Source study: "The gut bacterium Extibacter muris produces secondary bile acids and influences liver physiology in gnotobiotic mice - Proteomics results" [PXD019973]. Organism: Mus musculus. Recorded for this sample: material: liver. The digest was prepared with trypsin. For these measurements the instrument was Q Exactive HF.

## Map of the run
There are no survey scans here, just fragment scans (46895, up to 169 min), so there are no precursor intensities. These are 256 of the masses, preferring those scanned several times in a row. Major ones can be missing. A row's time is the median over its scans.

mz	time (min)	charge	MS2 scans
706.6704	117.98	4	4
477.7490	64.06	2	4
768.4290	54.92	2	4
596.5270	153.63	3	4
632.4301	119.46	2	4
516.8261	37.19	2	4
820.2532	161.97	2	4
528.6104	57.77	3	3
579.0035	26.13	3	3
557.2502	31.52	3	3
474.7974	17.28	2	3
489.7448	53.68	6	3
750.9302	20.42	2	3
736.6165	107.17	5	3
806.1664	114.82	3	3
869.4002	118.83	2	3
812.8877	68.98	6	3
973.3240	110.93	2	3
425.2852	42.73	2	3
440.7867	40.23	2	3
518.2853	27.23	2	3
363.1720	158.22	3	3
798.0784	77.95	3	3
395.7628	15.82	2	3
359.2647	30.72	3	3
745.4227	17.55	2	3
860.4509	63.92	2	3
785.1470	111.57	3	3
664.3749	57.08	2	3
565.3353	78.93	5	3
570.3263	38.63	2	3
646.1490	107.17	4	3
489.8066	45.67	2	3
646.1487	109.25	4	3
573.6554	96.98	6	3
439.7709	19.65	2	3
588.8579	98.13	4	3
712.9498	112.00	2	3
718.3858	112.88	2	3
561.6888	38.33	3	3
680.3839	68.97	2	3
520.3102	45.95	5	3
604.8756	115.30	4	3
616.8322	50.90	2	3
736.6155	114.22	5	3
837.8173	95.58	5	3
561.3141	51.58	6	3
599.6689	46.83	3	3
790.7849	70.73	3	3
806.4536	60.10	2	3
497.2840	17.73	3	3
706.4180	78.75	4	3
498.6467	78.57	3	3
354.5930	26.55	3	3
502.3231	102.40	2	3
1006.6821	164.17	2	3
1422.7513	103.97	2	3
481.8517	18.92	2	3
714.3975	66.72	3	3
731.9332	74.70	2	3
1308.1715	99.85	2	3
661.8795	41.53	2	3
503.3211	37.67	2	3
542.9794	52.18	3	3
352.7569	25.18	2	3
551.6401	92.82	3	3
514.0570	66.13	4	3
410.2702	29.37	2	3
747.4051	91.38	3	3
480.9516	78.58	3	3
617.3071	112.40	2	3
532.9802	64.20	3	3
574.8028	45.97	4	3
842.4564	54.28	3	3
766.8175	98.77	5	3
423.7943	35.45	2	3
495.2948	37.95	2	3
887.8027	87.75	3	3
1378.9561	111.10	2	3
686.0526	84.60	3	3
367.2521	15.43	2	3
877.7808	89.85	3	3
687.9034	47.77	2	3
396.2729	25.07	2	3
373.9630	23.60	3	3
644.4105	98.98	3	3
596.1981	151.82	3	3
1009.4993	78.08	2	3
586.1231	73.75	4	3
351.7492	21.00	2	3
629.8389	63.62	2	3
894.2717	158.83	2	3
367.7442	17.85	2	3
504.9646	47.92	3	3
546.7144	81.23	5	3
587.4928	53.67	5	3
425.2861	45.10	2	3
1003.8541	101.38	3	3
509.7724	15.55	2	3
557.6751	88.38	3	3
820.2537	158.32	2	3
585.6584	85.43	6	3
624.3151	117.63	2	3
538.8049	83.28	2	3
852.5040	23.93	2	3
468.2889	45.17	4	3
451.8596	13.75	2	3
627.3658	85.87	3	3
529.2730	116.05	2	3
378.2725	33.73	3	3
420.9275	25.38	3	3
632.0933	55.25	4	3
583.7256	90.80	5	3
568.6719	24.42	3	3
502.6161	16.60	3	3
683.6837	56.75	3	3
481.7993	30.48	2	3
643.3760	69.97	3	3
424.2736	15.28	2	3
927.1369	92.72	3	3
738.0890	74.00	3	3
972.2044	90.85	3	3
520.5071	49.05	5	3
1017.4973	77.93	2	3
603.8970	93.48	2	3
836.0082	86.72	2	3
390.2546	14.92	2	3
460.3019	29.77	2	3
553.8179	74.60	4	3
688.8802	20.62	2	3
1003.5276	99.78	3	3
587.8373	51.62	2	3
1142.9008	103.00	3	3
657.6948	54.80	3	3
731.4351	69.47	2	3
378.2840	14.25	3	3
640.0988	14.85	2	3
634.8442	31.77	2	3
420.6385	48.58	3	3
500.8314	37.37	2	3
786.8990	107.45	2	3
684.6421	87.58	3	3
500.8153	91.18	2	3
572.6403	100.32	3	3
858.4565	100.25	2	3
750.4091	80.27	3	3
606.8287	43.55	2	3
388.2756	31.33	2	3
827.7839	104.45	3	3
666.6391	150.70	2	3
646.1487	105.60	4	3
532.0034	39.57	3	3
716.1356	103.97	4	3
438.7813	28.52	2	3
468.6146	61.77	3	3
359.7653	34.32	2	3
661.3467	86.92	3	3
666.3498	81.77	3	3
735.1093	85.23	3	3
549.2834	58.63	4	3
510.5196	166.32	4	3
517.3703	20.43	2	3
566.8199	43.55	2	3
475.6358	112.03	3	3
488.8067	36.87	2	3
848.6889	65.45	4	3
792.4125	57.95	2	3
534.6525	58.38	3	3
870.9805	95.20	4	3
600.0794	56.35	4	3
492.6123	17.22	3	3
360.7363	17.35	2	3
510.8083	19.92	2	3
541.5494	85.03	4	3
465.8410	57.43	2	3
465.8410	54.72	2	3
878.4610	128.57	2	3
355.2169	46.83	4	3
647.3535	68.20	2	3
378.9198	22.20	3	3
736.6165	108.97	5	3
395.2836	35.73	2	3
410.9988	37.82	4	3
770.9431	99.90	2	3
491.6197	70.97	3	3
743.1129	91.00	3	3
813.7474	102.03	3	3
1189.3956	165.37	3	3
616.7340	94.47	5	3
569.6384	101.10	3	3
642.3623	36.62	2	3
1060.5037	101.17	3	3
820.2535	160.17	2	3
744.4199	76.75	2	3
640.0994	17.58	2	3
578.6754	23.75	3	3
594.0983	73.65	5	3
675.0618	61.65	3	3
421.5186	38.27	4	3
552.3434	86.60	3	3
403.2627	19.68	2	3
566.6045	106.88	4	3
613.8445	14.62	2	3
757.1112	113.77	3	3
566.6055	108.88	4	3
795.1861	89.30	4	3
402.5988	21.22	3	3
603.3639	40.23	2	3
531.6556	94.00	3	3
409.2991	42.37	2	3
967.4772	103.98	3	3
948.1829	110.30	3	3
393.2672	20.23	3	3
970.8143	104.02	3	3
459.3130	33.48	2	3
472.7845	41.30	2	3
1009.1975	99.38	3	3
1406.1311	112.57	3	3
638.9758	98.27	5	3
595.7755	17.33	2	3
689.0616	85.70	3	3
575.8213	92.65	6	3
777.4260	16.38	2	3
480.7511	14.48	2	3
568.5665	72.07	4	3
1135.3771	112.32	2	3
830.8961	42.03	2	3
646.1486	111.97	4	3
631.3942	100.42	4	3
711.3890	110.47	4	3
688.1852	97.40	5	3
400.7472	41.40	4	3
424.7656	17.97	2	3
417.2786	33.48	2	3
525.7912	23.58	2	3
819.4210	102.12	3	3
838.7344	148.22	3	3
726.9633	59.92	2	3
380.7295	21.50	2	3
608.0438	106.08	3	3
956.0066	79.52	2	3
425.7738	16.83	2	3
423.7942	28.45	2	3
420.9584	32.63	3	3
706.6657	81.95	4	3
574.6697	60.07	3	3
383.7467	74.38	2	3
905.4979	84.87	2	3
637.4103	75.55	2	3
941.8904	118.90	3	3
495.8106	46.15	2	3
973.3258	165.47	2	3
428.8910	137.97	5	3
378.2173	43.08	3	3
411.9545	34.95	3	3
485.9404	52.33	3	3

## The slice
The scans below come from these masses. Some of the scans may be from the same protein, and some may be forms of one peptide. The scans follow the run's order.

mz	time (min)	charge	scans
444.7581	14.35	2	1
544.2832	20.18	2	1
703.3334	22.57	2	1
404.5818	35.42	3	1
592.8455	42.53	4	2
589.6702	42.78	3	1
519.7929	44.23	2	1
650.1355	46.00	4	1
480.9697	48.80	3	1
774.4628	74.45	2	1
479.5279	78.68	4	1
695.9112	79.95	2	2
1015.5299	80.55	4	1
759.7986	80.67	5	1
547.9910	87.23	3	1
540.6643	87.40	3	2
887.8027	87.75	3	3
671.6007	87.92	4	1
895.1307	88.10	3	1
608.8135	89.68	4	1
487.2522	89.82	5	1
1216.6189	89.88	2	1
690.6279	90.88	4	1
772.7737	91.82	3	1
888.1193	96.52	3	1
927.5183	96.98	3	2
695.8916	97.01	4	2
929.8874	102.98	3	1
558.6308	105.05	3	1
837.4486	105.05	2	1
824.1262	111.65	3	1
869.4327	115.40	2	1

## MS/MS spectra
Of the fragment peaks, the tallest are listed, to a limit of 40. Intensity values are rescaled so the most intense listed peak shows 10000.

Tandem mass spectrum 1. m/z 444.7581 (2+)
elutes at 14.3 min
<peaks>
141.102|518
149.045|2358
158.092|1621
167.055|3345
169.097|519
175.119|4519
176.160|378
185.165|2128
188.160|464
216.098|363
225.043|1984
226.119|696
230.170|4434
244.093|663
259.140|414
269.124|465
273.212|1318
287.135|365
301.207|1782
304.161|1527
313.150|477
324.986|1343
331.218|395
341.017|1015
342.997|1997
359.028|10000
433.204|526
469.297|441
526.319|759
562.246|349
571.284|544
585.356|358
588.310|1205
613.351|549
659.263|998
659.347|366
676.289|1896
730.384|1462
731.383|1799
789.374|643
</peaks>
Candidate peptides:
1. (tmt)-APAGSTR 99%
Annotated peaks:
175.119 → y1 +R
588.310 → y6
301.207 → b1 +(tmt)-A
469.297 → b3 +PA
526.319 → b4 +G
613.351 → b5 +S
158.092 → y1-17
259.140 → y2-17
571.284 → y6-17
273.212 → a1
585.356 → a5
216.098 → int. AGS
226.119 → int. PAG
313.150 → int. PAGS
230.170 → tag ion

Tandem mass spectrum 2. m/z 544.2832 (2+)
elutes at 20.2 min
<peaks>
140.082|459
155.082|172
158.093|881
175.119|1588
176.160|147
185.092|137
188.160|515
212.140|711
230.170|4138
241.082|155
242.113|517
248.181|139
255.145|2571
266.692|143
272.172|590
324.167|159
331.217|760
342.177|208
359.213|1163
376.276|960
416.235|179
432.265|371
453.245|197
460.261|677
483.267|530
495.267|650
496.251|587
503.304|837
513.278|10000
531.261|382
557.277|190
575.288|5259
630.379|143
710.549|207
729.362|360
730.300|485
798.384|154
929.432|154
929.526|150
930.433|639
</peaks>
Candidate peptides:
1. (tmt)-ETDPGSPR 99%
Annotated peaks:
175.119 → y1 +R
272.172 → y2 +P
513.278 → y5 +PGS
359.213 → b1 +(tmt)-E
460.261 → b2 +T
575.288 → b3 +D
729.362 → b5 +PG
158.093 → y1-17
255.145 → y2-17
342.177 → y3-17
495.267 → y5-18
496.251 → y5-17
557.277 → b3-18
798.384 → b6-18
331.217 → a1
432.265 → a2
155.082 → int. PG
185.092 → int. SP
242.113 → int. PGS
230.170 → tag ion

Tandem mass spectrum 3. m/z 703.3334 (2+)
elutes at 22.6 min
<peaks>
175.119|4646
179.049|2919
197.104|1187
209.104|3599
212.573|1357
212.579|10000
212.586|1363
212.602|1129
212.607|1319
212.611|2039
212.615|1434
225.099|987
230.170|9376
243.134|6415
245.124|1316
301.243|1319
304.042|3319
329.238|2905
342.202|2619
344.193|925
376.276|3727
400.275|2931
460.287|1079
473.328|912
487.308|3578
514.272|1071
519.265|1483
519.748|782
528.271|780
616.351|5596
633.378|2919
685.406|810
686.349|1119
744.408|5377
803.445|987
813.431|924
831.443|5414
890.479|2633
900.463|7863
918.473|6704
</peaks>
Candidate peptides:
1. (tmt)-VASEQSSHATC(cam) 99%
Annotated peaks:
179.049 → y1 +C(cam)
329.238 → b1 +(tmt)-V
400.275 → b2 +A
487.308 → b3 +S
616.351 → b4 +E
744.408 → b5 +Q
831.443 → b6 +S
918.473 → b7 +S
528.271 → b8^2 +H
813.431 → b6-18
900.463 → b7-18
519.265 → b8-18^2
301.243 → a1
803.445 → a6
890.479 → a7
197.104 → int. SH-28
209.104 → int. HA
225.099 → int. SH
230.170 → tag ion

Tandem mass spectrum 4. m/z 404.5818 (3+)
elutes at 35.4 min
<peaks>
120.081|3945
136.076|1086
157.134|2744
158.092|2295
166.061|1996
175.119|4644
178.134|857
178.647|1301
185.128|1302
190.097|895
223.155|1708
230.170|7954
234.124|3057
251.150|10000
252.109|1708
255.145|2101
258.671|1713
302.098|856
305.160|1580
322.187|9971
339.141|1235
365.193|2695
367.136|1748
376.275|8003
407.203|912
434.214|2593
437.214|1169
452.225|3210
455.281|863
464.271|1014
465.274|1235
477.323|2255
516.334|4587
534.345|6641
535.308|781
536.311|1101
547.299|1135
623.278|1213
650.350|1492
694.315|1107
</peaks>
Candidate peptides:
1. LHNSLIGTK(tmt) 99%
Annotated peaks:
376.275 → y1 +K(tmt)
477.323 → y2 +T
534.345 → y3 +G
251.150 → b2 +LH
365.193 → b3 +N
452.225 → b4 +S
516.334 → y3-18
258.671 → y3-18^2
434.214 → b4-18
547.299 → b5-18
223.155 → a2
252.109 → int. HN
339.141 → int. HNS
230.170 → tag ion

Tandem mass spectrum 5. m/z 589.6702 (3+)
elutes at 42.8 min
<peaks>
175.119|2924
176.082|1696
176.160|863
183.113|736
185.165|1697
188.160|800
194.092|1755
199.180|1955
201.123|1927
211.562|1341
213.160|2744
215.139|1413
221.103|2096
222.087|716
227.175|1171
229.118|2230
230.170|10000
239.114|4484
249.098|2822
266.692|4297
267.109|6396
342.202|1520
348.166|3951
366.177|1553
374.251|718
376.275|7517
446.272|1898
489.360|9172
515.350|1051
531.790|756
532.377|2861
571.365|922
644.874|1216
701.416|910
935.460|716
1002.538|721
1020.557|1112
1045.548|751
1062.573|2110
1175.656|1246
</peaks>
Candidate peptides:
1. HEVLLISAEQDK(tmt)R 99%
Annotated peaks:
175.119 → y1 +R
532.377 → y2 +K(tmt)
266.692 → y2^2
1062.573 → y7
531.790 → y7^2
1175.656 → y8 +I
644.874 → y9^2 +L
701.416 → y10^2 +L
267.109 → b2 +HE
366.177 → b3 +V
515.350 → y2-17
1045.548 → y7-17
249.098 → b2-18
348.166 → b3-18
239.114 → a2
342.202 → int. EVL
230.170 → tag ion

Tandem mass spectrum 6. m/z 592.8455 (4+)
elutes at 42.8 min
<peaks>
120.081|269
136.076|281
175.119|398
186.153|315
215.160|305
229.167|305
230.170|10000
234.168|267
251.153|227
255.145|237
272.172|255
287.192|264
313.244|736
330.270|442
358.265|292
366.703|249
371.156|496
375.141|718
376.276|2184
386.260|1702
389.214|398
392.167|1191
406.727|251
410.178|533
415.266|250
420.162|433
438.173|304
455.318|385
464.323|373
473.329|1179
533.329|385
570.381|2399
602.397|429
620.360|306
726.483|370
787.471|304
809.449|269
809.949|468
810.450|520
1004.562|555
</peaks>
Candidate peptides:
1. EGNHK(tmt)PGTDYLK(tmt)PPK(tmt) 99%
Annotated peaks:
376.276 → y1 +K(tmt)
473.329 → y2 +P
570.381 → y3 +P
464.323 → y4^2 +K(tmt)
602.397 → y6^2 +YL
787.471 → y10^2
438.173 → b4
358.265 → y1-18
455.318 → y2-18
420.162 → b4-18
389.214 → b5-18^2
410.178 → a4
371.156 → int. PGTD
136.076 → immonium Y
230.170 → tag ion

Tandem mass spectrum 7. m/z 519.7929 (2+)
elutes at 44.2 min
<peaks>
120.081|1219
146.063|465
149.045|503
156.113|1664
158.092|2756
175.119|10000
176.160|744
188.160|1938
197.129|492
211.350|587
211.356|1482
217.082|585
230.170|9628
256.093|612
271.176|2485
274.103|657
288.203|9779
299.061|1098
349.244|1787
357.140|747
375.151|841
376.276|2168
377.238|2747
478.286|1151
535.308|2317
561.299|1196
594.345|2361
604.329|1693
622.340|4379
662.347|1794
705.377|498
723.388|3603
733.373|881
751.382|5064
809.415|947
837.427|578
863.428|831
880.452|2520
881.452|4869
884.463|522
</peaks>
Candidate peptides:
1. (tmt)-FTGSEIR 99%
Annotated peaks:
175.119 → y1 +R
288.203 → y2 +I
561.299 → y5 +GSE
662.347 → y6 +T
377.238 → b1 +(tmt)-F
478.286 → b2 +T
535.308 → b3 +G
622.340 → b4 +S
751.382 → b5 +E
158.092 → y1-17
271.176 → y2-17
604.329 → b4-18
733.373 → b5-18
349.244 → a1
594.345 → a4
723.388 → a5
217.082 → int. SE
256.093 → int. GSE-18
274.103 → int. GSE
375.151 → int. TGSE
120.081 → immonium F
230.170 → tag ion

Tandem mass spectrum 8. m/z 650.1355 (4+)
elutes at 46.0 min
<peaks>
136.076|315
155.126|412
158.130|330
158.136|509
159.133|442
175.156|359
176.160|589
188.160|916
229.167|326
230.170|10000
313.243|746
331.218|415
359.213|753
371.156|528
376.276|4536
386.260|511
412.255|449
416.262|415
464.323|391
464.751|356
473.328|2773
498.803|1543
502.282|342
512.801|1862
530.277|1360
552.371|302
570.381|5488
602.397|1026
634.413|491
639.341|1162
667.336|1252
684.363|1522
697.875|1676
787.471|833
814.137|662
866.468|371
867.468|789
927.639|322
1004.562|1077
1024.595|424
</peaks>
Relative to scan 6, the neutral mass is about 229.16 Da heavier. Shared peaks include that scan's y1, y2, y3, y4^2, y6^2 and y10^2. Shifted by that mass: that scan's b4 to 667.336.
Candidate peptides:
1. (tmt)-EGNHK(tmt)PGTDYLK(tmt)PPK(tmt) 99%
Annotated peaks:
376.276 → y1 +K(tmt)
473.328 → y2 +P
570.381 → y3 +P
927.639 → y4 +K(tmt)
464.323 → y4^2
602.397 → y6^2 +YL
787.471 → y10^2
359.213 → b1 +(tmt)-E
530.277 → b3 +GN
667.336 → b4 +H
1024.595 → b5 +K(tmt)
512.801 → b5^2
697.875 → b9^2
552.371 → y3-18
331.218 → a1
502.282 → a3
639.341 → a4
371.156 → int. PGTD
634.413 → int. YLK(tmt)
136.076 → immonium Y
230.170 → tag ion

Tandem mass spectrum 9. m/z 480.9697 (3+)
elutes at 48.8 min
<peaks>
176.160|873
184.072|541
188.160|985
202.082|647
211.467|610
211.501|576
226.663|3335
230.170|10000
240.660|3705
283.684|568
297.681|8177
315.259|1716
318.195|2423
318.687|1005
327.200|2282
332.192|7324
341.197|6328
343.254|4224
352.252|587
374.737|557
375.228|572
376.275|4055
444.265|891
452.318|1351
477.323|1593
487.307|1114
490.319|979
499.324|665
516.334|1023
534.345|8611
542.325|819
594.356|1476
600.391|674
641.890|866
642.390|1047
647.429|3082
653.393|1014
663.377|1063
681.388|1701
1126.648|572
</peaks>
Relative to scan 4, the neutral mass is about 229.16 Da heavier. Recurring here: scan 4's y1, y2 and y3. Shifted by that mass: scan 4's b3 to 594.356, b4 to 681.388.
Candidate peptides:
1. (tmt)-LHNSLIGTK(tmt) 99%
Annotated peaks:
376.275 → y1 +K(tmt)
477.323 → y2 +T
534.345 → y3 +G
647.429 → y4 +I
343.254 → b1 +(tmt)-L
240.660 → b2^2 +H
594.356 → b3 +N
297.681 → b3^2
681.388 → b4 +S
341.197 → b4^2
516.334 → y3-18
663.377 → b4-18
332.192 → b4-18^2
315.259 → a1
452.318 → a2
653.393 → a4
184.072 → int. NS-18
202.082 → int. NS
230.170 → tag ion

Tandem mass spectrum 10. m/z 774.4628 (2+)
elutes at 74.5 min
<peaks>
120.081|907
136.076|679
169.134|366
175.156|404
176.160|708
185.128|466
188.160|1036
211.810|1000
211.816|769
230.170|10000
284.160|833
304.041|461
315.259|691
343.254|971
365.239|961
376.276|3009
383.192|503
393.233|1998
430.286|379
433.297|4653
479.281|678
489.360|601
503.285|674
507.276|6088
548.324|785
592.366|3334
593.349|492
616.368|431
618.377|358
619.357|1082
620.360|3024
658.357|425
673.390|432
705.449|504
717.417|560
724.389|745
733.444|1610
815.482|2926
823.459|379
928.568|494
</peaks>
Candidate peptides:
1. (tmt)-YNILPVADGK(tmt) 99%
Annotated peaks:
376.276 → y1 +K(tmt)
433.297 → y2 +G
548.324 → y3 +D
619.357 → y4 +A
815.482 → y6 +PV
928.568 → y7 +L
393.233 → b1 +(tmt)-Y
507.276 → b2 +N
620.360 → b3 +I
733.444 → b4 +L
365.239 → a1
479.281 → a2
592.366 → a3
705.449 → a4
383.192 → int. PVAD
136.076 → immonium Y
230.170 → tag ion

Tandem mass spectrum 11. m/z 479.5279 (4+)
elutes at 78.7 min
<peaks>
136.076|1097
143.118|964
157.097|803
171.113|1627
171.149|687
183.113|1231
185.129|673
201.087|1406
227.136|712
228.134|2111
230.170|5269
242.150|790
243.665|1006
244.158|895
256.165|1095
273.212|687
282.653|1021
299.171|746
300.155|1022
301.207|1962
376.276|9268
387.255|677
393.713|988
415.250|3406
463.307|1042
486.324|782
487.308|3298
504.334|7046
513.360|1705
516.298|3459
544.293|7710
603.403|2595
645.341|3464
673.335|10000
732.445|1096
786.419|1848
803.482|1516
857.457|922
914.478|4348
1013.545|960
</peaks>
Candidate peptides:
1. (tmt)-ANEELAGVVAEVQK(tmt) 99%
Annotated peaks:
376.276 → y1 +K(tmt)
504.334 → y2 +Q
603.403 → y3 +V
732.445 → y4 +E
803.482 → y5 +A
301.207 → b1 +(tmt)-A
415.250 → b2 +N
544.293 → b3 +E
673.335 → b4 +E
786.419 → b5 +L
857.457 → b6 +A
914.478 → b7 +G
1013.545 → b8 +V
486.324 → y2-18
487.308 → y2-17
244.158 → y2-17^2
273.212 → a1
387.255 → a2
516.298 → a3
645.341 → a4
143.118 → int. VA-28
157.097 → int. GV
171.113 → int. VA
185.129 → int. LA
201.087 → int. AE
228.134 → int. VQ
242.150 → int. LAG
256.165 → int. GVV
300.155 → int. VAE
230.170 → tag ion

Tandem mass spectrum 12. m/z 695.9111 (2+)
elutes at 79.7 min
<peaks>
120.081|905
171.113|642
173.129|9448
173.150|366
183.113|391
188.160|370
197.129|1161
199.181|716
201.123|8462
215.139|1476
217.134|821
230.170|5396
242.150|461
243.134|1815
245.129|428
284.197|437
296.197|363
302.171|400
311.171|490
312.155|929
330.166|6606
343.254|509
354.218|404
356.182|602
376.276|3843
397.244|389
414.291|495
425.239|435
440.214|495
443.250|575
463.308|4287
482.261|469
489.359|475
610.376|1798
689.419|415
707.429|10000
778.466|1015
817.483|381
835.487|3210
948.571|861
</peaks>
Candidate peptides:
1. SLEIIGAPFSK(tmt) 99%
Annotated peaks:
376.276 → y1 +K(tmt)
463.308 → y2 +S
610.376 → y3 +F
707.429 → y4 +P
778.466 → y5 +A
835.487 → y6 +G
948.571 → y7 +I
201.123 → b2 +SL
330.166 → b3 +E
443.250 → b4 +I
689.419 → y4-18
817.483 → y6-18
183.113 → b2-18
312.155 → b3-18
425.239 → b4-18
173.129 → a2
302.171 → a3
171.113 → int. IG
215.139 → int. LE-28
217.134 → int. PF-28
242.150 → int. IGA
243.134 → int. LE
245.129 → int. PF
284.197 → int. IIG
120.081 → immonium F
230.170 → tag ion

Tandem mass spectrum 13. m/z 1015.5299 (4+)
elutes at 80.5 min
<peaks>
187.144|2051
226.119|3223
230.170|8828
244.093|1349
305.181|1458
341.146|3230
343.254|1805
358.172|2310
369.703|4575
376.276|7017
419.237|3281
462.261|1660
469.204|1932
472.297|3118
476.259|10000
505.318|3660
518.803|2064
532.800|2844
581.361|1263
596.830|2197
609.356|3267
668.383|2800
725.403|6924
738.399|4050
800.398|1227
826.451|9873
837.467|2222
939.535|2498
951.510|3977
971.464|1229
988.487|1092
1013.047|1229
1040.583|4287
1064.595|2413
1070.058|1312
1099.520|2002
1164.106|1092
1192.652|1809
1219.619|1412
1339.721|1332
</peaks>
Candidate peptides:
1. (tmt)-LEHEVNIQFPDK(tmt)DDGNQPQDQITITGYEK(tmt) 99%
Annotated peaks:
376.276 → y1 +K(tmt)
505.318 → y2 +E
668.383 → y3 +Y
725.403 → y4 +G
826.451 → y5 +T
939.535 → y6 +I
1040.583 → y7 +T
343.254 → b1 +(tmt)-L
472.297 → b2 +E
609.356 → b3 +H
305.181 → b3^2
738.399 → b4 +E
369.703 → b4^2
837.467 → b5 +V
419.237 → b5^2
951.510 → b6 +N
476.259 → b6^2
1064.595 → b7 +I
532.800 → b7^2
1192.652 → b8 +Q
596.830 → b8^2
1339.721 → b9 +F
1070.058 → b14^2
1219.619 → b17^2 +GNQ
581.361 → a3
226.119 → int. QP
244.093 → int. QD
341.146 → int. PQD
469.204 → int. QPQD
800.398 → int. PDK(tmt)DD
230.170 → tag ion

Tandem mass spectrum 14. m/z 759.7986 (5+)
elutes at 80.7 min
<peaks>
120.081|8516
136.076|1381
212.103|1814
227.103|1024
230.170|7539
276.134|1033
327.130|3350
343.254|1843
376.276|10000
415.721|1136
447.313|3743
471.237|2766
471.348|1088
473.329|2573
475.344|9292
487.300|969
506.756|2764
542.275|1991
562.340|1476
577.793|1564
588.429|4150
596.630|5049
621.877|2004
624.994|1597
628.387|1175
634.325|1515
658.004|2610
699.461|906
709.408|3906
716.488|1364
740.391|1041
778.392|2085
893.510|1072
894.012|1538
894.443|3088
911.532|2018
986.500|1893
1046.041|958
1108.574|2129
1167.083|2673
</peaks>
Candidate peptides:
1. LK(tmt)ETEYDVRDHGDLAFVDVPNDSSFQIVK(tmt) 90%
Annotated peaks:
376.276 → y1 +K(tmt)
475.344 → y2 +V
588.429 → y3 +I
716.488 → y4 +Q
471.348 → b2 +LK(tmt)
1108.574 → b7
894.443 → b13^2
596.630 → b13^3
634.325 → b14^3 +L
986.500 → b15^2 +A
658.004 → b15^3
1167.083 → b18^2 +FVD
778.392 → b18^3
699.461 → y4-17
212.103 → int. PN
276.134 → int. FQ
327.130 → int. PND
120.081 → immonium F
136.076 → immonium Y
230.170 → tag ion

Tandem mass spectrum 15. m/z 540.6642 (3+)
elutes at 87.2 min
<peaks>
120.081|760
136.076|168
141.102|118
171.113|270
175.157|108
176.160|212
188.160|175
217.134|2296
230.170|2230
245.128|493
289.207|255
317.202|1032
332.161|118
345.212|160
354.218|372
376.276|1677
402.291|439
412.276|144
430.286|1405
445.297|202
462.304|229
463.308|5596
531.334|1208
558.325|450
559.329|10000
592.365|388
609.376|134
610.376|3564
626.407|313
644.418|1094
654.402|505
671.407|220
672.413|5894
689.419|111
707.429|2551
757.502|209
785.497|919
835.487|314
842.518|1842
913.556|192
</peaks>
Relative to scan 12, this peptide measures about 229.16 Da heavier. Recurring here: that scan's y1, y2, y3, y4 and y6. Moved by the same mass: that scan's b2 to 430.286, b3 to 559.329, b4 to 672.413.
Candidate peptides:
1. (tmt)-SLEIIGAPFSK(tmt) 99%
Annotated peaks:
376.276 → y1 +K(tmt)
463.308 → y2 +S
610.376 → y3 +F
707.429 → y4 +P
354.218 → y4^2
835.487 → y6 +GA
531.334 → y8^2 +II
317.202 → b1 +(tmt)-S
430.286 → b2 +L
559.329 → b3 +E
672.413 → b4 +I
785.497 → b5 +I
842.518 → b6 +G
913.556 → b7 +A
445.297 → y2-18
592.365 → y3-18
689.419 → y4-18
345.212 → y4-18^2
412.276 → b2-18
654.402 → b4-18
289.207 → a1
402.291 → a2
644.418 → a4
757.502 → a5
171.113 → int. IG
217.134 → int. PF-28
245.128 → int. PF
332.161 → int. PFS
120.081 → immonium F
230.170 → tag ion

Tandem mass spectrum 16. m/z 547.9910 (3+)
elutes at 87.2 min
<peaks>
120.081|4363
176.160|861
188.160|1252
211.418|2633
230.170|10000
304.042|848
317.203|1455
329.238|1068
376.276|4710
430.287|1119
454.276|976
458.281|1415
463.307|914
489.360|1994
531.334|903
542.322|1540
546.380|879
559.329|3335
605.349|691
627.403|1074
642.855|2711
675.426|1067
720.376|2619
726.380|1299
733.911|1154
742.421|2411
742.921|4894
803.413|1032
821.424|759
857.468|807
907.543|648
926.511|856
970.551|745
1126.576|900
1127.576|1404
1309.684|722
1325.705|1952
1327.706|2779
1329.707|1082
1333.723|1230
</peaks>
Candidate peptides: unidentified

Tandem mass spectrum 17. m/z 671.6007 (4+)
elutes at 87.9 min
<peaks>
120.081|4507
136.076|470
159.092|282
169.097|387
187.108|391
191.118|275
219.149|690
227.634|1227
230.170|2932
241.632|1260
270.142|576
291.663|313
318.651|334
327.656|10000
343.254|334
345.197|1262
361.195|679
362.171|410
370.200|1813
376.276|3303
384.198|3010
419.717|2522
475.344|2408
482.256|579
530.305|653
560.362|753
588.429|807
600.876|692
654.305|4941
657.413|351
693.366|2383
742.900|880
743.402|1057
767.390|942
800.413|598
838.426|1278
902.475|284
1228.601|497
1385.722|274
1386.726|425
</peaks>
Against scan 14, this peptide measures about 1111.58 Da lighter. Shared peaks include that scan's y1, y2 and y3.
Candidate peptides:
1. (tmt)-DHGDLAFVDVPNDSSFQIVK(tmt) with a sodium ion in place of a proton (+21.982 Da); the site is not settled 90%
Annotated peaks:
376.276 → y1 +K(tmt)
475.344 → y2 +V
588.429 → y3 +I
1385.722 → y10
693.366 → y10^2
742.900 → y11^2 +V
800.413 → y12^2 +D
345.197 → b1 +(tmt)-D
482.256 → b2 +H
241.632 → b2^2
270.142 → b3^2 +G
654.305 → b4 +D
327.656 → b4^2
767.390 → b5 +L
384.198 → b5^2
838.426 → b6 +A
419.717 → b6^2
318.651 → b4-18^2
362.171 → int. FVD
120.081 → immonium F
230.170 → tag ion
743.402 → y11^2 M+1
1386.726 → y10 M+1

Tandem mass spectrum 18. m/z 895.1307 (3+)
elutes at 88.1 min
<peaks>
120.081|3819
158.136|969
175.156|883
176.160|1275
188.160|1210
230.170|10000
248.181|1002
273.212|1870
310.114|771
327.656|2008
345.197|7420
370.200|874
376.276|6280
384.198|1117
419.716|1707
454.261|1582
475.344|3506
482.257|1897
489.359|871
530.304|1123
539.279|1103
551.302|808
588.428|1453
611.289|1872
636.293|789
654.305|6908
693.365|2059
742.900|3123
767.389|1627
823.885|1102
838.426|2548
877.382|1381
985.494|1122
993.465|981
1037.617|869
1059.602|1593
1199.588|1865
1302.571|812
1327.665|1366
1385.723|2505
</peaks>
The same neutral mass as scan 17, at another charge and at about the same time. The peaks in common include scan 17's b6, b6^2, y1, y2, y3, y10, y10^2 and y11^2.
Candidate peptides:
1. (tmt)-DHGDLAFVDVPNDSSFQIVK(tmt), carrying a sodium ion in place of a proton (+21.982 Da) at an undetermined site 90%
Annotated peaks:
376.276 → y1 +K(tmt)
475.344 → y2 +V
588.428 → y3 +I
1037.617 → y7
1385.723 → y10 +PND(na)
693.365 → y10^2
742.900 → y11^2 +V
345.197 → b1 +(tmt)-D
482.257 → b2 +H
539.279 → b3 +G
654.305 → b4 +D
327.656 → b4^2
767.389 → b5 +L
384.198 → b5^2
838.426 → b6 +A
419.716 → b6^2
985.494 → b7 +F
1199.588 → b9 +VD
823.885 → b13^2
636.293 → b4-18
454.261 → a2
310.114 → int. HGD
120.081 → immonium F
230.170 → tag ion

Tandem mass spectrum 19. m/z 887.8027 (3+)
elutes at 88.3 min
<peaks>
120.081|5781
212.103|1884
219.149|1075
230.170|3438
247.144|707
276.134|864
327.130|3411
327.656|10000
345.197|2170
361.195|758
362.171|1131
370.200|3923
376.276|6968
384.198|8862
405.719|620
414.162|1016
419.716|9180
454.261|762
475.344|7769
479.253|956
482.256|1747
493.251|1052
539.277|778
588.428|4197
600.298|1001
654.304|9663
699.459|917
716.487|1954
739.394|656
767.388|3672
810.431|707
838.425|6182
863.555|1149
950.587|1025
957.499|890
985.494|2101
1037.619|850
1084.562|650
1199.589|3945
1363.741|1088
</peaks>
Against scan 18, the neutral mass is about 21.98 Da lighter. The peaks in common include scan 18's b6, b6^2, b7, b9, y1, y2, y3 and y7. Shifted by that mass: scan 18's y10 to 1363.741.
Candidate peptides:
1. (tmt)-DHGDLAFVDVPNDSSFQIVK(tmt) 99%
Annotated peaks:
376.276 → y1 +K(tmt)
475.344 → y2 +V
588.428 → y3 +I
716.487 → y4 +Q
863.555 → y5 +F
950.587 → y6 +S
1037.619 → y7 +S
1363.741 → y10 +PND
345.197 → b1 +(tmt)-D
482.256 → b2 +H
539.277 → b3 +G
654.304 → b4 +D
327.656 → b4^2
767.388 → b5 +L
384.198 → b5^2
838.425 → b6 +A
419.716 → b6^2
985.494 → b7 +F
493.251 → b7^2
1084.562 → b8 +V
1199.589 → b9 +D
600.298 → b9^2
699.459 → y4-17
454.261 → a2
739.394 → a5
810.431 → a6
957.499 → a7
212.103 → int. PN
219.149 → int. FV-28
247.144 → int. FV
276.134 → int. FQ
327.130 → int. PND
362.171 → int. FVD
414.162 → int. PNDS
120.081 → immonium F
230.170 → tag ion

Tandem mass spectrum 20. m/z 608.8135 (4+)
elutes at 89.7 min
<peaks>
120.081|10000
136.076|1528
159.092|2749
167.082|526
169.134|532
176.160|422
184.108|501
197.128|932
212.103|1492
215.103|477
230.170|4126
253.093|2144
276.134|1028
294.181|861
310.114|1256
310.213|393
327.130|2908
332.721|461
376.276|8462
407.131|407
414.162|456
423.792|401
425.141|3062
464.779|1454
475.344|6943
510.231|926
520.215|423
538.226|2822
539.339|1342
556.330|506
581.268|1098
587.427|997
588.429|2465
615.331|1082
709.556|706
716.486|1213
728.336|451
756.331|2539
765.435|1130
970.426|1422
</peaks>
Against scan 19, the neutral mass is about 229.16 Da lighter. The peaks in common include scan 19's y1, y2, y3 and y4. Moved by the same mass: scan 19's b2 to 253.093, b3 to 310.114, b4 to 425.141, b5 to 538.226, b7 to 756.331.
Candidate peptides:
1. DHGDLAFVDVPNDSSFQIVK(tmt) 99%
Annotated peaks:
376.276 → y1 +K(tmt)
475.344 → y2 +V
588.429 → y3 +I
716.486 → y4 +Q
253.093 → b2 +DH
310.114 → b3 +G
425.141 → b4 +D
538.226 → b5 +L
756.331 → b7 +AF
970.426 → b9 +VD
407.131 → b4-18
520.215 → b5-18
510.231 → a5
728.336 → a7
169.134 → int. VP-28
184.108 → int. PN-28
197.128 → int. VP
212.103 → int. PN
215.103 → int. VD
276.134 → int. FQ
327.130 → int. PND
414.162 → int. PNDS
120.081 → immonium F
230.170 → tag ion

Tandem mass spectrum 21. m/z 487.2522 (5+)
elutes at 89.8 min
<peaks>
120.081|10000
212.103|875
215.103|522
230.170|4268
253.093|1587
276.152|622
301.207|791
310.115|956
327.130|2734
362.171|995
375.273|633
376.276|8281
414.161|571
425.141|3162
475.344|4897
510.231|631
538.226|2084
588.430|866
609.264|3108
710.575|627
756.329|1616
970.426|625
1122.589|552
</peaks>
The same neutral mass as scan 20, at another charge and at about the same time. Shared peaks include that scan's b3, b4, b5, b7, b9, y1, y2 and y3.
Candidate peptides:
1. DHGDLAFVDVPNDSSFQIVK(tmt) 99%
Annotated peaks:
376.276 → y1 +K(tmt)
475.344 → y2 +V
588.430 → y3 +I
253.093 → b2 +DH
310.115 → b3 +G
425.141 → b4 +D
538.226 → b5 +L
609.264 → b6 +A
756.329 → b7 +F
970.426 → b9 +VD
510.231 → a5
212.103 → int. PN
215.103 → int. VD
327.130 → int. PND
362.171 → int. FVD
414.161 → int. PNDS
120.081 → immonium F
230.170 → tag ion

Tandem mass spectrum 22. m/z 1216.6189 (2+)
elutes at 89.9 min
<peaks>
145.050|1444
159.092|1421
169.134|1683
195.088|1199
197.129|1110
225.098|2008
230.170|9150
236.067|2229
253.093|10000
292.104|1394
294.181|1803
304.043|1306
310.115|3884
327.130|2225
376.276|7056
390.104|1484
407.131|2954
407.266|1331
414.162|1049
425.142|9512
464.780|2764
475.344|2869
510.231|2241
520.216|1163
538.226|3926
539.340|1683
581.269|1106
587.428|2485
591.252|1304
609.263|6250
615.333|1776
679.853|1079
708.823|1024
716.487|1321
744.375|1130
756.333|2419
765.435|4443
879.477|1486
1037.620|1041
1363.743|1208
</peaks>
Same neutral mass as scan 21, in a different charge state and at about the same time. The peaks in common include scan 21's b2, b3, b4, b5, b6, b7, y1 and y2.
Candidate peptides:
1. DHGDLAFVDVPNDSSFQIVK(tmt) 99%
Annotated peaks:
376.276 → y1 +K(tmt)
475.344 → y2 +V
716.487 → y4 +QI
1037.620 → y7 +SSF
1363.743 → y10 +PND
253.093 → b2 +DH
310.115 → b3 +G
425.142 → b4 +D
538.226 → b5 +L
609.263 → b6 +A
756.333 → b7 +F
292.104 → b3-18
407.131 → b4-18
520.216 → b5-18
591.252 → b6-18
225.098 → a2
510.231 → a5
581.269 → a6
169.134 → int. VP-28
195.088 → int. HG
197.129 → int. VP
327.130 → int. PND
414.162 → int. PNDS
230.170 → tag ion

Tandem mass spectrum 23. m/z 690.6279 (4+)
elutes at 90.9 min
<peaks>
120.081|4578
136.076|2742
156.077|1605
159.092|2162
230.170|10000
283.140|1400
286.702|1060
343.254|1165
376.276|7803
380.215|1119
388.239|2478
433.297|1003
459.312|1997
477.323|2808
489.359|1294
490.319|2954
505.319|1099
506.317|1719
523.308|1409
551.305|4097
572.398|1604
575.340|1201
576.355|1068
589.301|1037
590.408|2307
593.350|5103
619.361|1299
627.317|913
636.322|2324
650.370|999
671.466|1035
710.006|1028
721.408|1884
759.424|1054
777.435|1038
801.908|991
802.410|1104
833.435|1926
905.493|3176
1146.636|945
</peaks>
Candidate peptides:
1. (tmt)-ASYVAWGHSTVVDPWGQVLTK(tmt) 90%
Annotated peaks:
376.276 → y1 +K(tmt)
477.323 → y2 +T
590.408 → y3 +L
388.239 → b2 +(tmt)-AS
551.305 → b3 +Y
650.370 → b4 +V
721.408 → b5 +A
801.908 → b13^2
459.312 → y2-18
572.398 → y3-18
286.702 → y3-18^2
671.466 → y4-18
636.322 → b10-18^2
523.308 → a3
136.076 → immonium Y
159.092 → immonium W
230.170 → tag ion
802.410 → b13^2 M+1

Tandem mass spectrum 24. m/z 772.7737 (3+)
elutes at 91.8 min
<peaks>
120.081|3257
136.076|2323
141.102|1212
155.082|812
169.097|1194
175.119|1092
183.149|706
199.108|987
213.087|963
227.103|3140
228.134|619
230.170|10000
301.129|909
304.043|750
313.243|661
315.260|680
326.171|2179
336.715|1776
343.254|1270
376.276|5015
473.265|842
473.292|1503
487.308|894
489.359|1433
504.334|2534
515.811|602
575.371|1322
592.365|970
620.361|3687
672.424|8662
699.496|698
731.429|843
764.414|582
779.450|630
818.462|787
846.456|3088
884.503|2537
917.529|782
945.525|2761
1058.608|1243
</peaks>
Candidate peptides:
1. DK(tmt)FPEVIINFPDPAQK(tmt) 99%
Annotated peaks:
376.276 → y1 +K(tmt)
504.334 → y2 +Q
575.371 → y3 +A
672.424 → y4 +P
336.715 → y4^2
884.503 → y6 +PD
473.292 → b2 +DK(tmt)
620.361 → b3 +F
846.456 → b5 +PE
945.525 → b6 +V
473.265 → b6^2
1058.608 → b7 +I
487.308 → y2-17
592.365 → a3
818.462 → a5
917.529 → a6
141.102 → int. PA-28
169.097 → int. PA
199.108 → int. PE-28
213.087 → int. PD
227.103 → int. PE
228.134 → int. IN
326.171 → int. PEV
731.429 → int. K(tmt)FPE
120.081 → immonium F
230.170 → tag ion

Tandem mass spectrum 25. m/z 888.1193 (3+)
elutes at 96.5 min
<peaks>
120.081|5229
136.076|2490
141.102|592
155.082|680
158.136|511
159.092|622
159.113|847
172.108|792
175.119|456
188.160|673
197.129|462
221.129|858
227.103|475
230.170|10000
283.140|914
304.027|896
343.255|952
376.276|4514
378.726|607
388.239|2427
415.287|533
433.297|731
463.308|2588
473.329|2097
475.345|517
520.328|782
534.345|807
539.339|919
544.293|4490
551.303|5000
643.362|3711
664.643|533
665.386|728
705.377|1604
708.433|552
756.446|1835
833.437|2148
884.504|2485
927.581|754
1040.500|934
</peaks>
Candidate peptides:
1. (tmt)-AGADVLQTFTFSATEDNMASK(tmt) 90%
Annotated peaks:
376.276 → y1 +K(tmt)
463.308 → y2 +S
534.345 → y3 +A
665.386 → y4 +M
544.293 → b4
643.362 → b5 +V
756.446 → b6 +L
884.504 → b7 +Q
120.081 → immonium F
230.170 → tag ion

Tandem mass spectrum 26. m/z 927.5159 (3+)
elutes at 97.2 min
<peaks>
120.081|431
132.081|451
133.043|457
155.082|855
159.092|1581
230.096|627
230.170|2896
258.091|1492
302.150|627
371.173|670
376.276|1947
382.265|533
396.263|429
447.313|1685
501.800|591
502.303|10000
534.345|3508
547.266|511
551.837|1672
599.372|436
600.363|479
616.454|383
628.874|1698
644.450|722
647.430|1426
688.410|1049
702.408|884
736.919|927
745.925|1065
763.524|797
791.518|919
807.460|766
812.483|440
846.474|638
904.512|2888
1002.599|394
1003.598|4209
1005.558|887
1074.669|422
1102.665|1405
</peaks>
Candidate peptides:
1. (tmt)-GK(tmt)FPDVPGFSWVTPC(cam)ISAK(tmt) 99%
Annotated peaks:
376.276 → y1 +K(tmt)
447.313 → y2 +A
534.345 → y3 +S
647.430 → y4 +I
807.460 → y5 +C(cam)
904.512 → y6 +P
1005.558 → y7 +T
644.450 → b2 +(tmt)-GK(tmt)
791.518 → b3 +F
396.263 → b3^2
1003.598 → b5 +PD
502.303 → b5^2
1102.665 → b6 +V
551.837 → b6^2
600.363 → b7^2 +P
628.874 → b8^2 +G
702.408 → b9^2 +F
745.925 → b10^2 +S
736.919 → b10-18^2
616.454 → a2
763.524 → a3
1074.669 → a6
155.082 → int. PG
230.096 → int. PC(cam)-28
258.091 → int. PC(cam)
302.150 → int. PGF
371.173 → int. PC(cam)I
120.081 → immonium F
133.043 → immonium C(cam)
159.092 → immonium W
230.170 → tag ion

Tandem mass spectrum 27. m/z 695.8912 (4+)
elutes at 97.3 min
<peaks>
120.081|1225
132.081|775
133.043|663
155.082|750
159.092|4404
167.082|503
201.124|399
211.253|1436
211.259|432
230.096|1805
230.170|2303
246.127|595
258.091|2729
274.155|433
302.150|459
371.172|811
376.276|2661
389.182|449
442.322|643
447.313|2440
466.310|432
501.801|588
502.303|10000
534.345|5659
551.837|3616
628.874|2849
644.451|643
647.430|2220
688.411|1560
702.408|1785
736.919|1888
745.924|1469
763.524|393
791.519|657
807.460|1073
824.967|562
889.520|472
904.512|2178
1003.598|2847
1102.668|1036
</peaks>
Same neutral mass as scan 26, in a different charge state and at about the same time. Recurring here: that scan's b9^2, b10^2, y1, y2, y3, y4, y5 and y6.
Candidate peptides:
1. (tmt)-GK(tmt)FPDVPGFSWVTPC(cam)ISAK(tmt) 99%
Annotated peaks:
376.276 → y1 +K(tmt)
447.313 → y2 +A
534.345 → y3 +S
647.430 → y4 +I
807.460 → y5 +C(cam)
904.512 → y6 +P
644.451 → b2 +(tmt)-GK(tmt)
791.519 → b3 +F
1003.598 → b5 +PD
502.303 → b5^2
1102.668 → b6 +V
551.837 → b6^2
628.874 → b8^2 +PG
702.408 → b9^2 +F
745.924 → b10^2 +S
736.919 → b10-18^2
763.524 → a3
155.082 → int. PG
201.124 → int. VT
230.096 → int. PC(cam)-28
258.091 → int. PC(cam)
302.150 → int. PGF
371.172 → int. PC(cam)I
389.182 → int. PGFS
120.081 → immonium F
133.043 → immonium C(cam)
159.092 → immonium W
230.170 → tag ion

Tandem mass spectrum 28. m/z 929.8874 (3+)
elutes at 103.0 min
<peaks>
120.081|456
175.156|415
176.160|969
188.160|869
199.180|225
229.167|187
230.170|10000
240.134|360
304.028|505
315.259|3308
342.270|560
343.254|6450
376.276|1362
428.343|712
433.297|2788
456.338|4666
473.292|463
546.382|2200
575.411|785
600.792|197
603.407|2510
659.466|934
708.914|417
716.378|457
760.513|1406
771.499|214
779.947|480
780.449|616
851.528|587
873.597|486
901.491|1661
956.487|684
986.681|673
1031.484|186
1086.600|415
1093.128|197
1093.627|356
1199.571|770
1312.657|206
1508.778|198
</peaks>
Candidate peptides:
1. (tmt)-IIFPAAEDK(tmt)DQDLITIIGK(tmt) 99%
Annotated peaks:
376.276 → y1 +K(tmt)
433.297 → y2 +G
546.382 → y3 +I
659.466 → y4 +I
760.513 → y5 +T
873.597 → y6 +I
986.681 → y7 +L
851.528 → y11^2
1093.128 → y16^2
343.254 → b1 +(tmt)-I
456.338 → b2 +I
603.407 → b3 +F
771.499 → b5 +PA
1086.600 → b8 +AED
779.947 → b10^2 +K(tmt)D
901.491 → b12^2 +QD
315.259 → a1
428.343 → a2
575.411 → a3
240.134 → int. PAA
473.292 → int. DK(tmt)
716.378 → int. DK(tmt)DQ
120.081 → immonium F
230.170 → tag ion
780.449 → b10^2 M+1
1093.627 → y16^2 M+1

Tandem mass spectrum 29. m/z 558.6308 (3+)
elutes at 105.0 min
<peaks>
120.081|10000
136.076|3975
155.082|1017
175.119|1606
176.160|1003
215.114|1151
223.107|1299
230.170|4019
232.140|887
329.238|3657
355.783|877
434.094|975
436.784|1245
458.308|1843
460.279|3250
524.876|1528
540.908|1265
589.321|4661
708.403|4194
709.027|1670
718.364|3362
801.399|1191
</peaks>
Candidate peptides:
1. (tmt)-VMEETFSYLLGR 99%
Annotated peaks:
175.119 → y1 +R
232.140 → y2 +G
458.308 → y4 +LL
708.403 → y6 +SY
329.238 → b1 +(tmt)-V
460.279 → b2 +M
589.321 → b3 +E
718.364 → b4 +E
215.114 → y2-17
801.399 → b5-18
120.081 → immonium F
136.076 → immonium Y
230.170 → tag ion

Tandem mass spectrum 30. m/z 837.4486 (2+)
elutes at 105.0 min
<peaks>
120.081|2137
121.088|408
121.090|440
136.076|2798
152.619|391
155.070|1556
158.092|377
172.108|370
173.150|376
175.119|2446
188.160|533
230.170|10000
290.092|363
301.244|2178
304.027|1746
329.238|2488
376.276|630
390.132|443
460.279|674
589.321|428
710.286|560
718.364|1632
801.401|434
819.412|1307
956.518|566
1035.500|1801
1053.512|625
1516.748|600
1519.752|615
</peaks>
Same neutral mass as scan 29, in a different charge state and at about the same time. Shared peaks include that scan's b1, b2, b3, b4 and y1.
Candidate peptides:
1. (tmt)-VMEETFSYLLGR 90%
Annotated peaks:
175.119 → y1 +R
956.518 → y8
329.238 → b1 +(tmt)-V
460.279 → b2 +M
589.321 → b3 +E
718.364 → b4 +E
819.412 → b5 +T
1053.512 → b7 +FS
158.092 → y1-17
801.401 → b5-18
1035.500 → b7-18
301.244 → a1
390.132 → int. MEE
120.081 → immonium F
136.076 → immonium Y
230.170 → tag ion

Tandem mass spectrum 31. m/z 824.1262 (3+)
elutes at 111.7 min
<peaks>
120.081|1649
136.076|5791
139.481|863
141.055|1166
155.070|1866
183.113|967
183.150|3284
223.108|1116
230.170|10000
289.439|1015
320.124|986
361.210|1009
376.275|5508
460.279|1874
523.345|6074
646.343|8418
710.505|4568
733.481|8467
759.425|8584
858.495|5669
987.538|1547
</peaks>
Candidate peptides:
1. (tmt)-MVADLVENSYSISVPIFK(tmt) 99%
Annotated peaks:
376.275 → y1 +K(tmt)
523.345 → y2 +F
733.481 → y4 +PI
361.210 → b1 +(tmt)-M
460.279 → b2 +V
646.343 → b4 +AD
759.425 → b5 +L
858.495 → b6 +V
987.538 → b7 +E
120.081 → immonium F
136.076 → immonium Y
230.170 → tag ion

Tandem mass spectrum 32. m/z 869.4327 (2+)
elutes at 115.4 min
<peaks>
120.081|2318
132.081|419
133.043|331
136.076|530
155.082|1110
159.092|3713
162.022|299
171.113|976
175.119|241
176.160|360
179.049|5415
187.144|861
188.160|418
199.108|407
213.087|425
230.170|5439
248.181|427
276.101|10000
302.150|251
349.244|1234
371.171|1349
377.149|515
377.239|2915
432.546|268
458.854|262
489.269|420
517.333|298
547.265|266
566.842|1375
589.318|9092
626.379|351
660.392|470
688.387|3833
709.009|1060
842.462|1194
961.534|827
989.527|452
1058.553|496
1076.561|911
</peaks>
Candidate peptides:
1. (tmt)-FPDVPGFSWVTPC(cam) 99%
Annotated peaks:
179.049 → y1 +C(cam)
276.101 → y2 +P
377.149 → y3 +T
377.239 → b1 +(tmt)-F
589.318 → b3 +PD
688.387 → b4 +V
842.462 → b6 +PG
989.527 → b7 +F
1076.561 → b8 +S
1058.553 → b8-18
349.244 → a1
660.392 → a4
961.534 → a7
155.082 → int. PG
171.113 → int. TP-28
199.108 → int. TP
213.087 → int. PD
302.150 → int. PGF
120.081 → immonium F
133.043 → immonium C(cam)
159.092 → immonium W
230.170 → tag ion

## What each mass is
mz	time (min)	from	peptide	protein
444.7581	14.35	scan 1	(tmt)-APAGSTR	Bhmt2
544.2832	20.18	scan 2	(tmt)-ETDPGSPR	Hdlbp
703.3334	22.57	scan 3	(tmt)-VASEQSSHATC(cam)	Uqcrc1
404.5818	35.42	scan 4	LHNSLIGTK(tmt)	Hdlbp
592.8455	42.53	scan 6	EGNHK(tmt)PGTDYLK(tmt)PPK(tmt)	Arg1
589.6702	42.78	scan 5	HEVLLISAEQDK(tmt)R	Hdlbp
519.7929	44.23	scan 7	(tmt)-FTGSEIR	Uqcrc1 (or a close relative)
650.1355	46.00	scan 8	(tmt)-EGNHK(tmt)PGTDYLK(tmt)PPK(tmt)	Arg1
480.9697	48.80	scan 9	(tmt)-LHNSLIGTK(tmt)	Hdlbp
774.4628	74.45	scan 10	(tmt)-YNILPVADGK(tmt)	Pzp
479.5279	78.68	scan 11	(tmt)-ANEELAGVVAEVQK(tmt)	Arg1
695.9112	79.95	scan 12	SLEIIGAPFSK(tmt)	Arg1
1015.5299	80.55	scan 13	(tmt)-LEHEVNIQFPDK(tmt)DDGNQPQDQITITGYEK(tmt)	Hdlbp
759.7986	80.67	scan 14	LK(tmt)ETEYDVRDHGDLAFVDVPNDSSFQIVK(tmt)	Arg1
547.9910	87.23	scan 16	unknown	-
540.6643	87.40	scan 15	(tmt)-SLEIIGAPFSK(tmt)	Arg1
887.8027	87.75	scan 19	(tmt)-DHGDLAFVDVPNDSSFQIVK(tmt)	Arg1
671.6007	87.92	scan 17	(tmt)-DHGDLAFVDVPNDSSFQIVK(tmt) plus a sodium ion in place of a proton (+21.982 Da), site not determined	Arg1
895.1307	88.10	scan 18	(tmt)-DHGDLAFVDVPNDSSFQIVK(tmt) with a sodium ion in place of a proton (+21.982 Da); the site is not settled	Arg1
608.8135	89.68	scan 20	DHGDLAFVDVPNDSSFQIVK(tmt)	Arg1
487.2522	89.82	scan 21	DHGDLAFVDVPNDSSFQIVK(tmt)	Arg1
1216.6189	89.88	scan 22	DHGDLAFVDVPNDSSFQIVK(tmt)	Arg1
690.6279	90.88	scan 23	(tmt)-ASYVAWGHSTVVDPWGQVLTK(tmt)	Nit2
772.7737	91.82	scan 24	DK(tmt)FPEVIINFPDPAQK(tmt)	Hdlbp
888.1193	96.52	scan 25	(tmt)-AGADVLQTFTFSATEDNMASK(tmt)	Bhmt2
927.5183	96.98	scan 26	(tmt)-GK(tmt)FPDVPGFSWVTPC(cam)ISAK(tmt)	Arg1
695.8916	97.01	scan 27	(tmt)-GK(tmt)FPDVPGFSWVTPC(cam)ISAK(tmt)	Arg1
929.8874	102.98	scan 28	(tmt)-IIFPAAEDK(tmt)DQDLITIIGK(tmt)	Hdlbp
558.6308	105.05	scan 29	(tmt)-VMEETFSYLLGR	Arg1
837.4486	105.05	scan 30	(tmt)-VMEETFSYLLGR	Arg1
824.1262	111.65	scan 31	(tmt)-MVADLVENSYSISVPIFK(tmt)	Hdlbp
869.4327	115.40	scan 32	(tmt)-FPDVPGFSWVTPC(cam)	Arg1

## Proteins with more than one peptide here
- Scans 1 and 25: 2 peptides of S-methylmethionine--homocysteine S-methyltransferase BHMT2 (Bhmt2, Q91WS4). These scans cover residues 2-8 and 66-86 of its 363 residues.
- Scans 2, 4, 5, 9, 13, 24, 28 and 31: 7 peptides of Vigilin (Hdlbp, Q8VDJ3). These scans cover residues 210-222, 535-550, 573-590, 664-672, 761-779, 939-946 and 1080-1108 of its 1268 residues.
- Scans 3 and 7: 2 peptides of Cytochrome b-c1 complex subunit 1, mitochondrial (Uqcrc1, Q9CZ13). These scans cover residues 59-69 and 270-276 of its 480 residues. 1 of the peptides could also come from a close relative.
- Scans 6, 8, 11, 12, 14, 15, 17, 18, 19, 20, 21, 22, 26, 27, 29, 30 and 32: 8 peptides of Arginase-1 (Arg1, Q61176). These scans cover residues 7-17, 40-68, 76-89, 154-172, 211-222 and 309-323 of its 323 residues.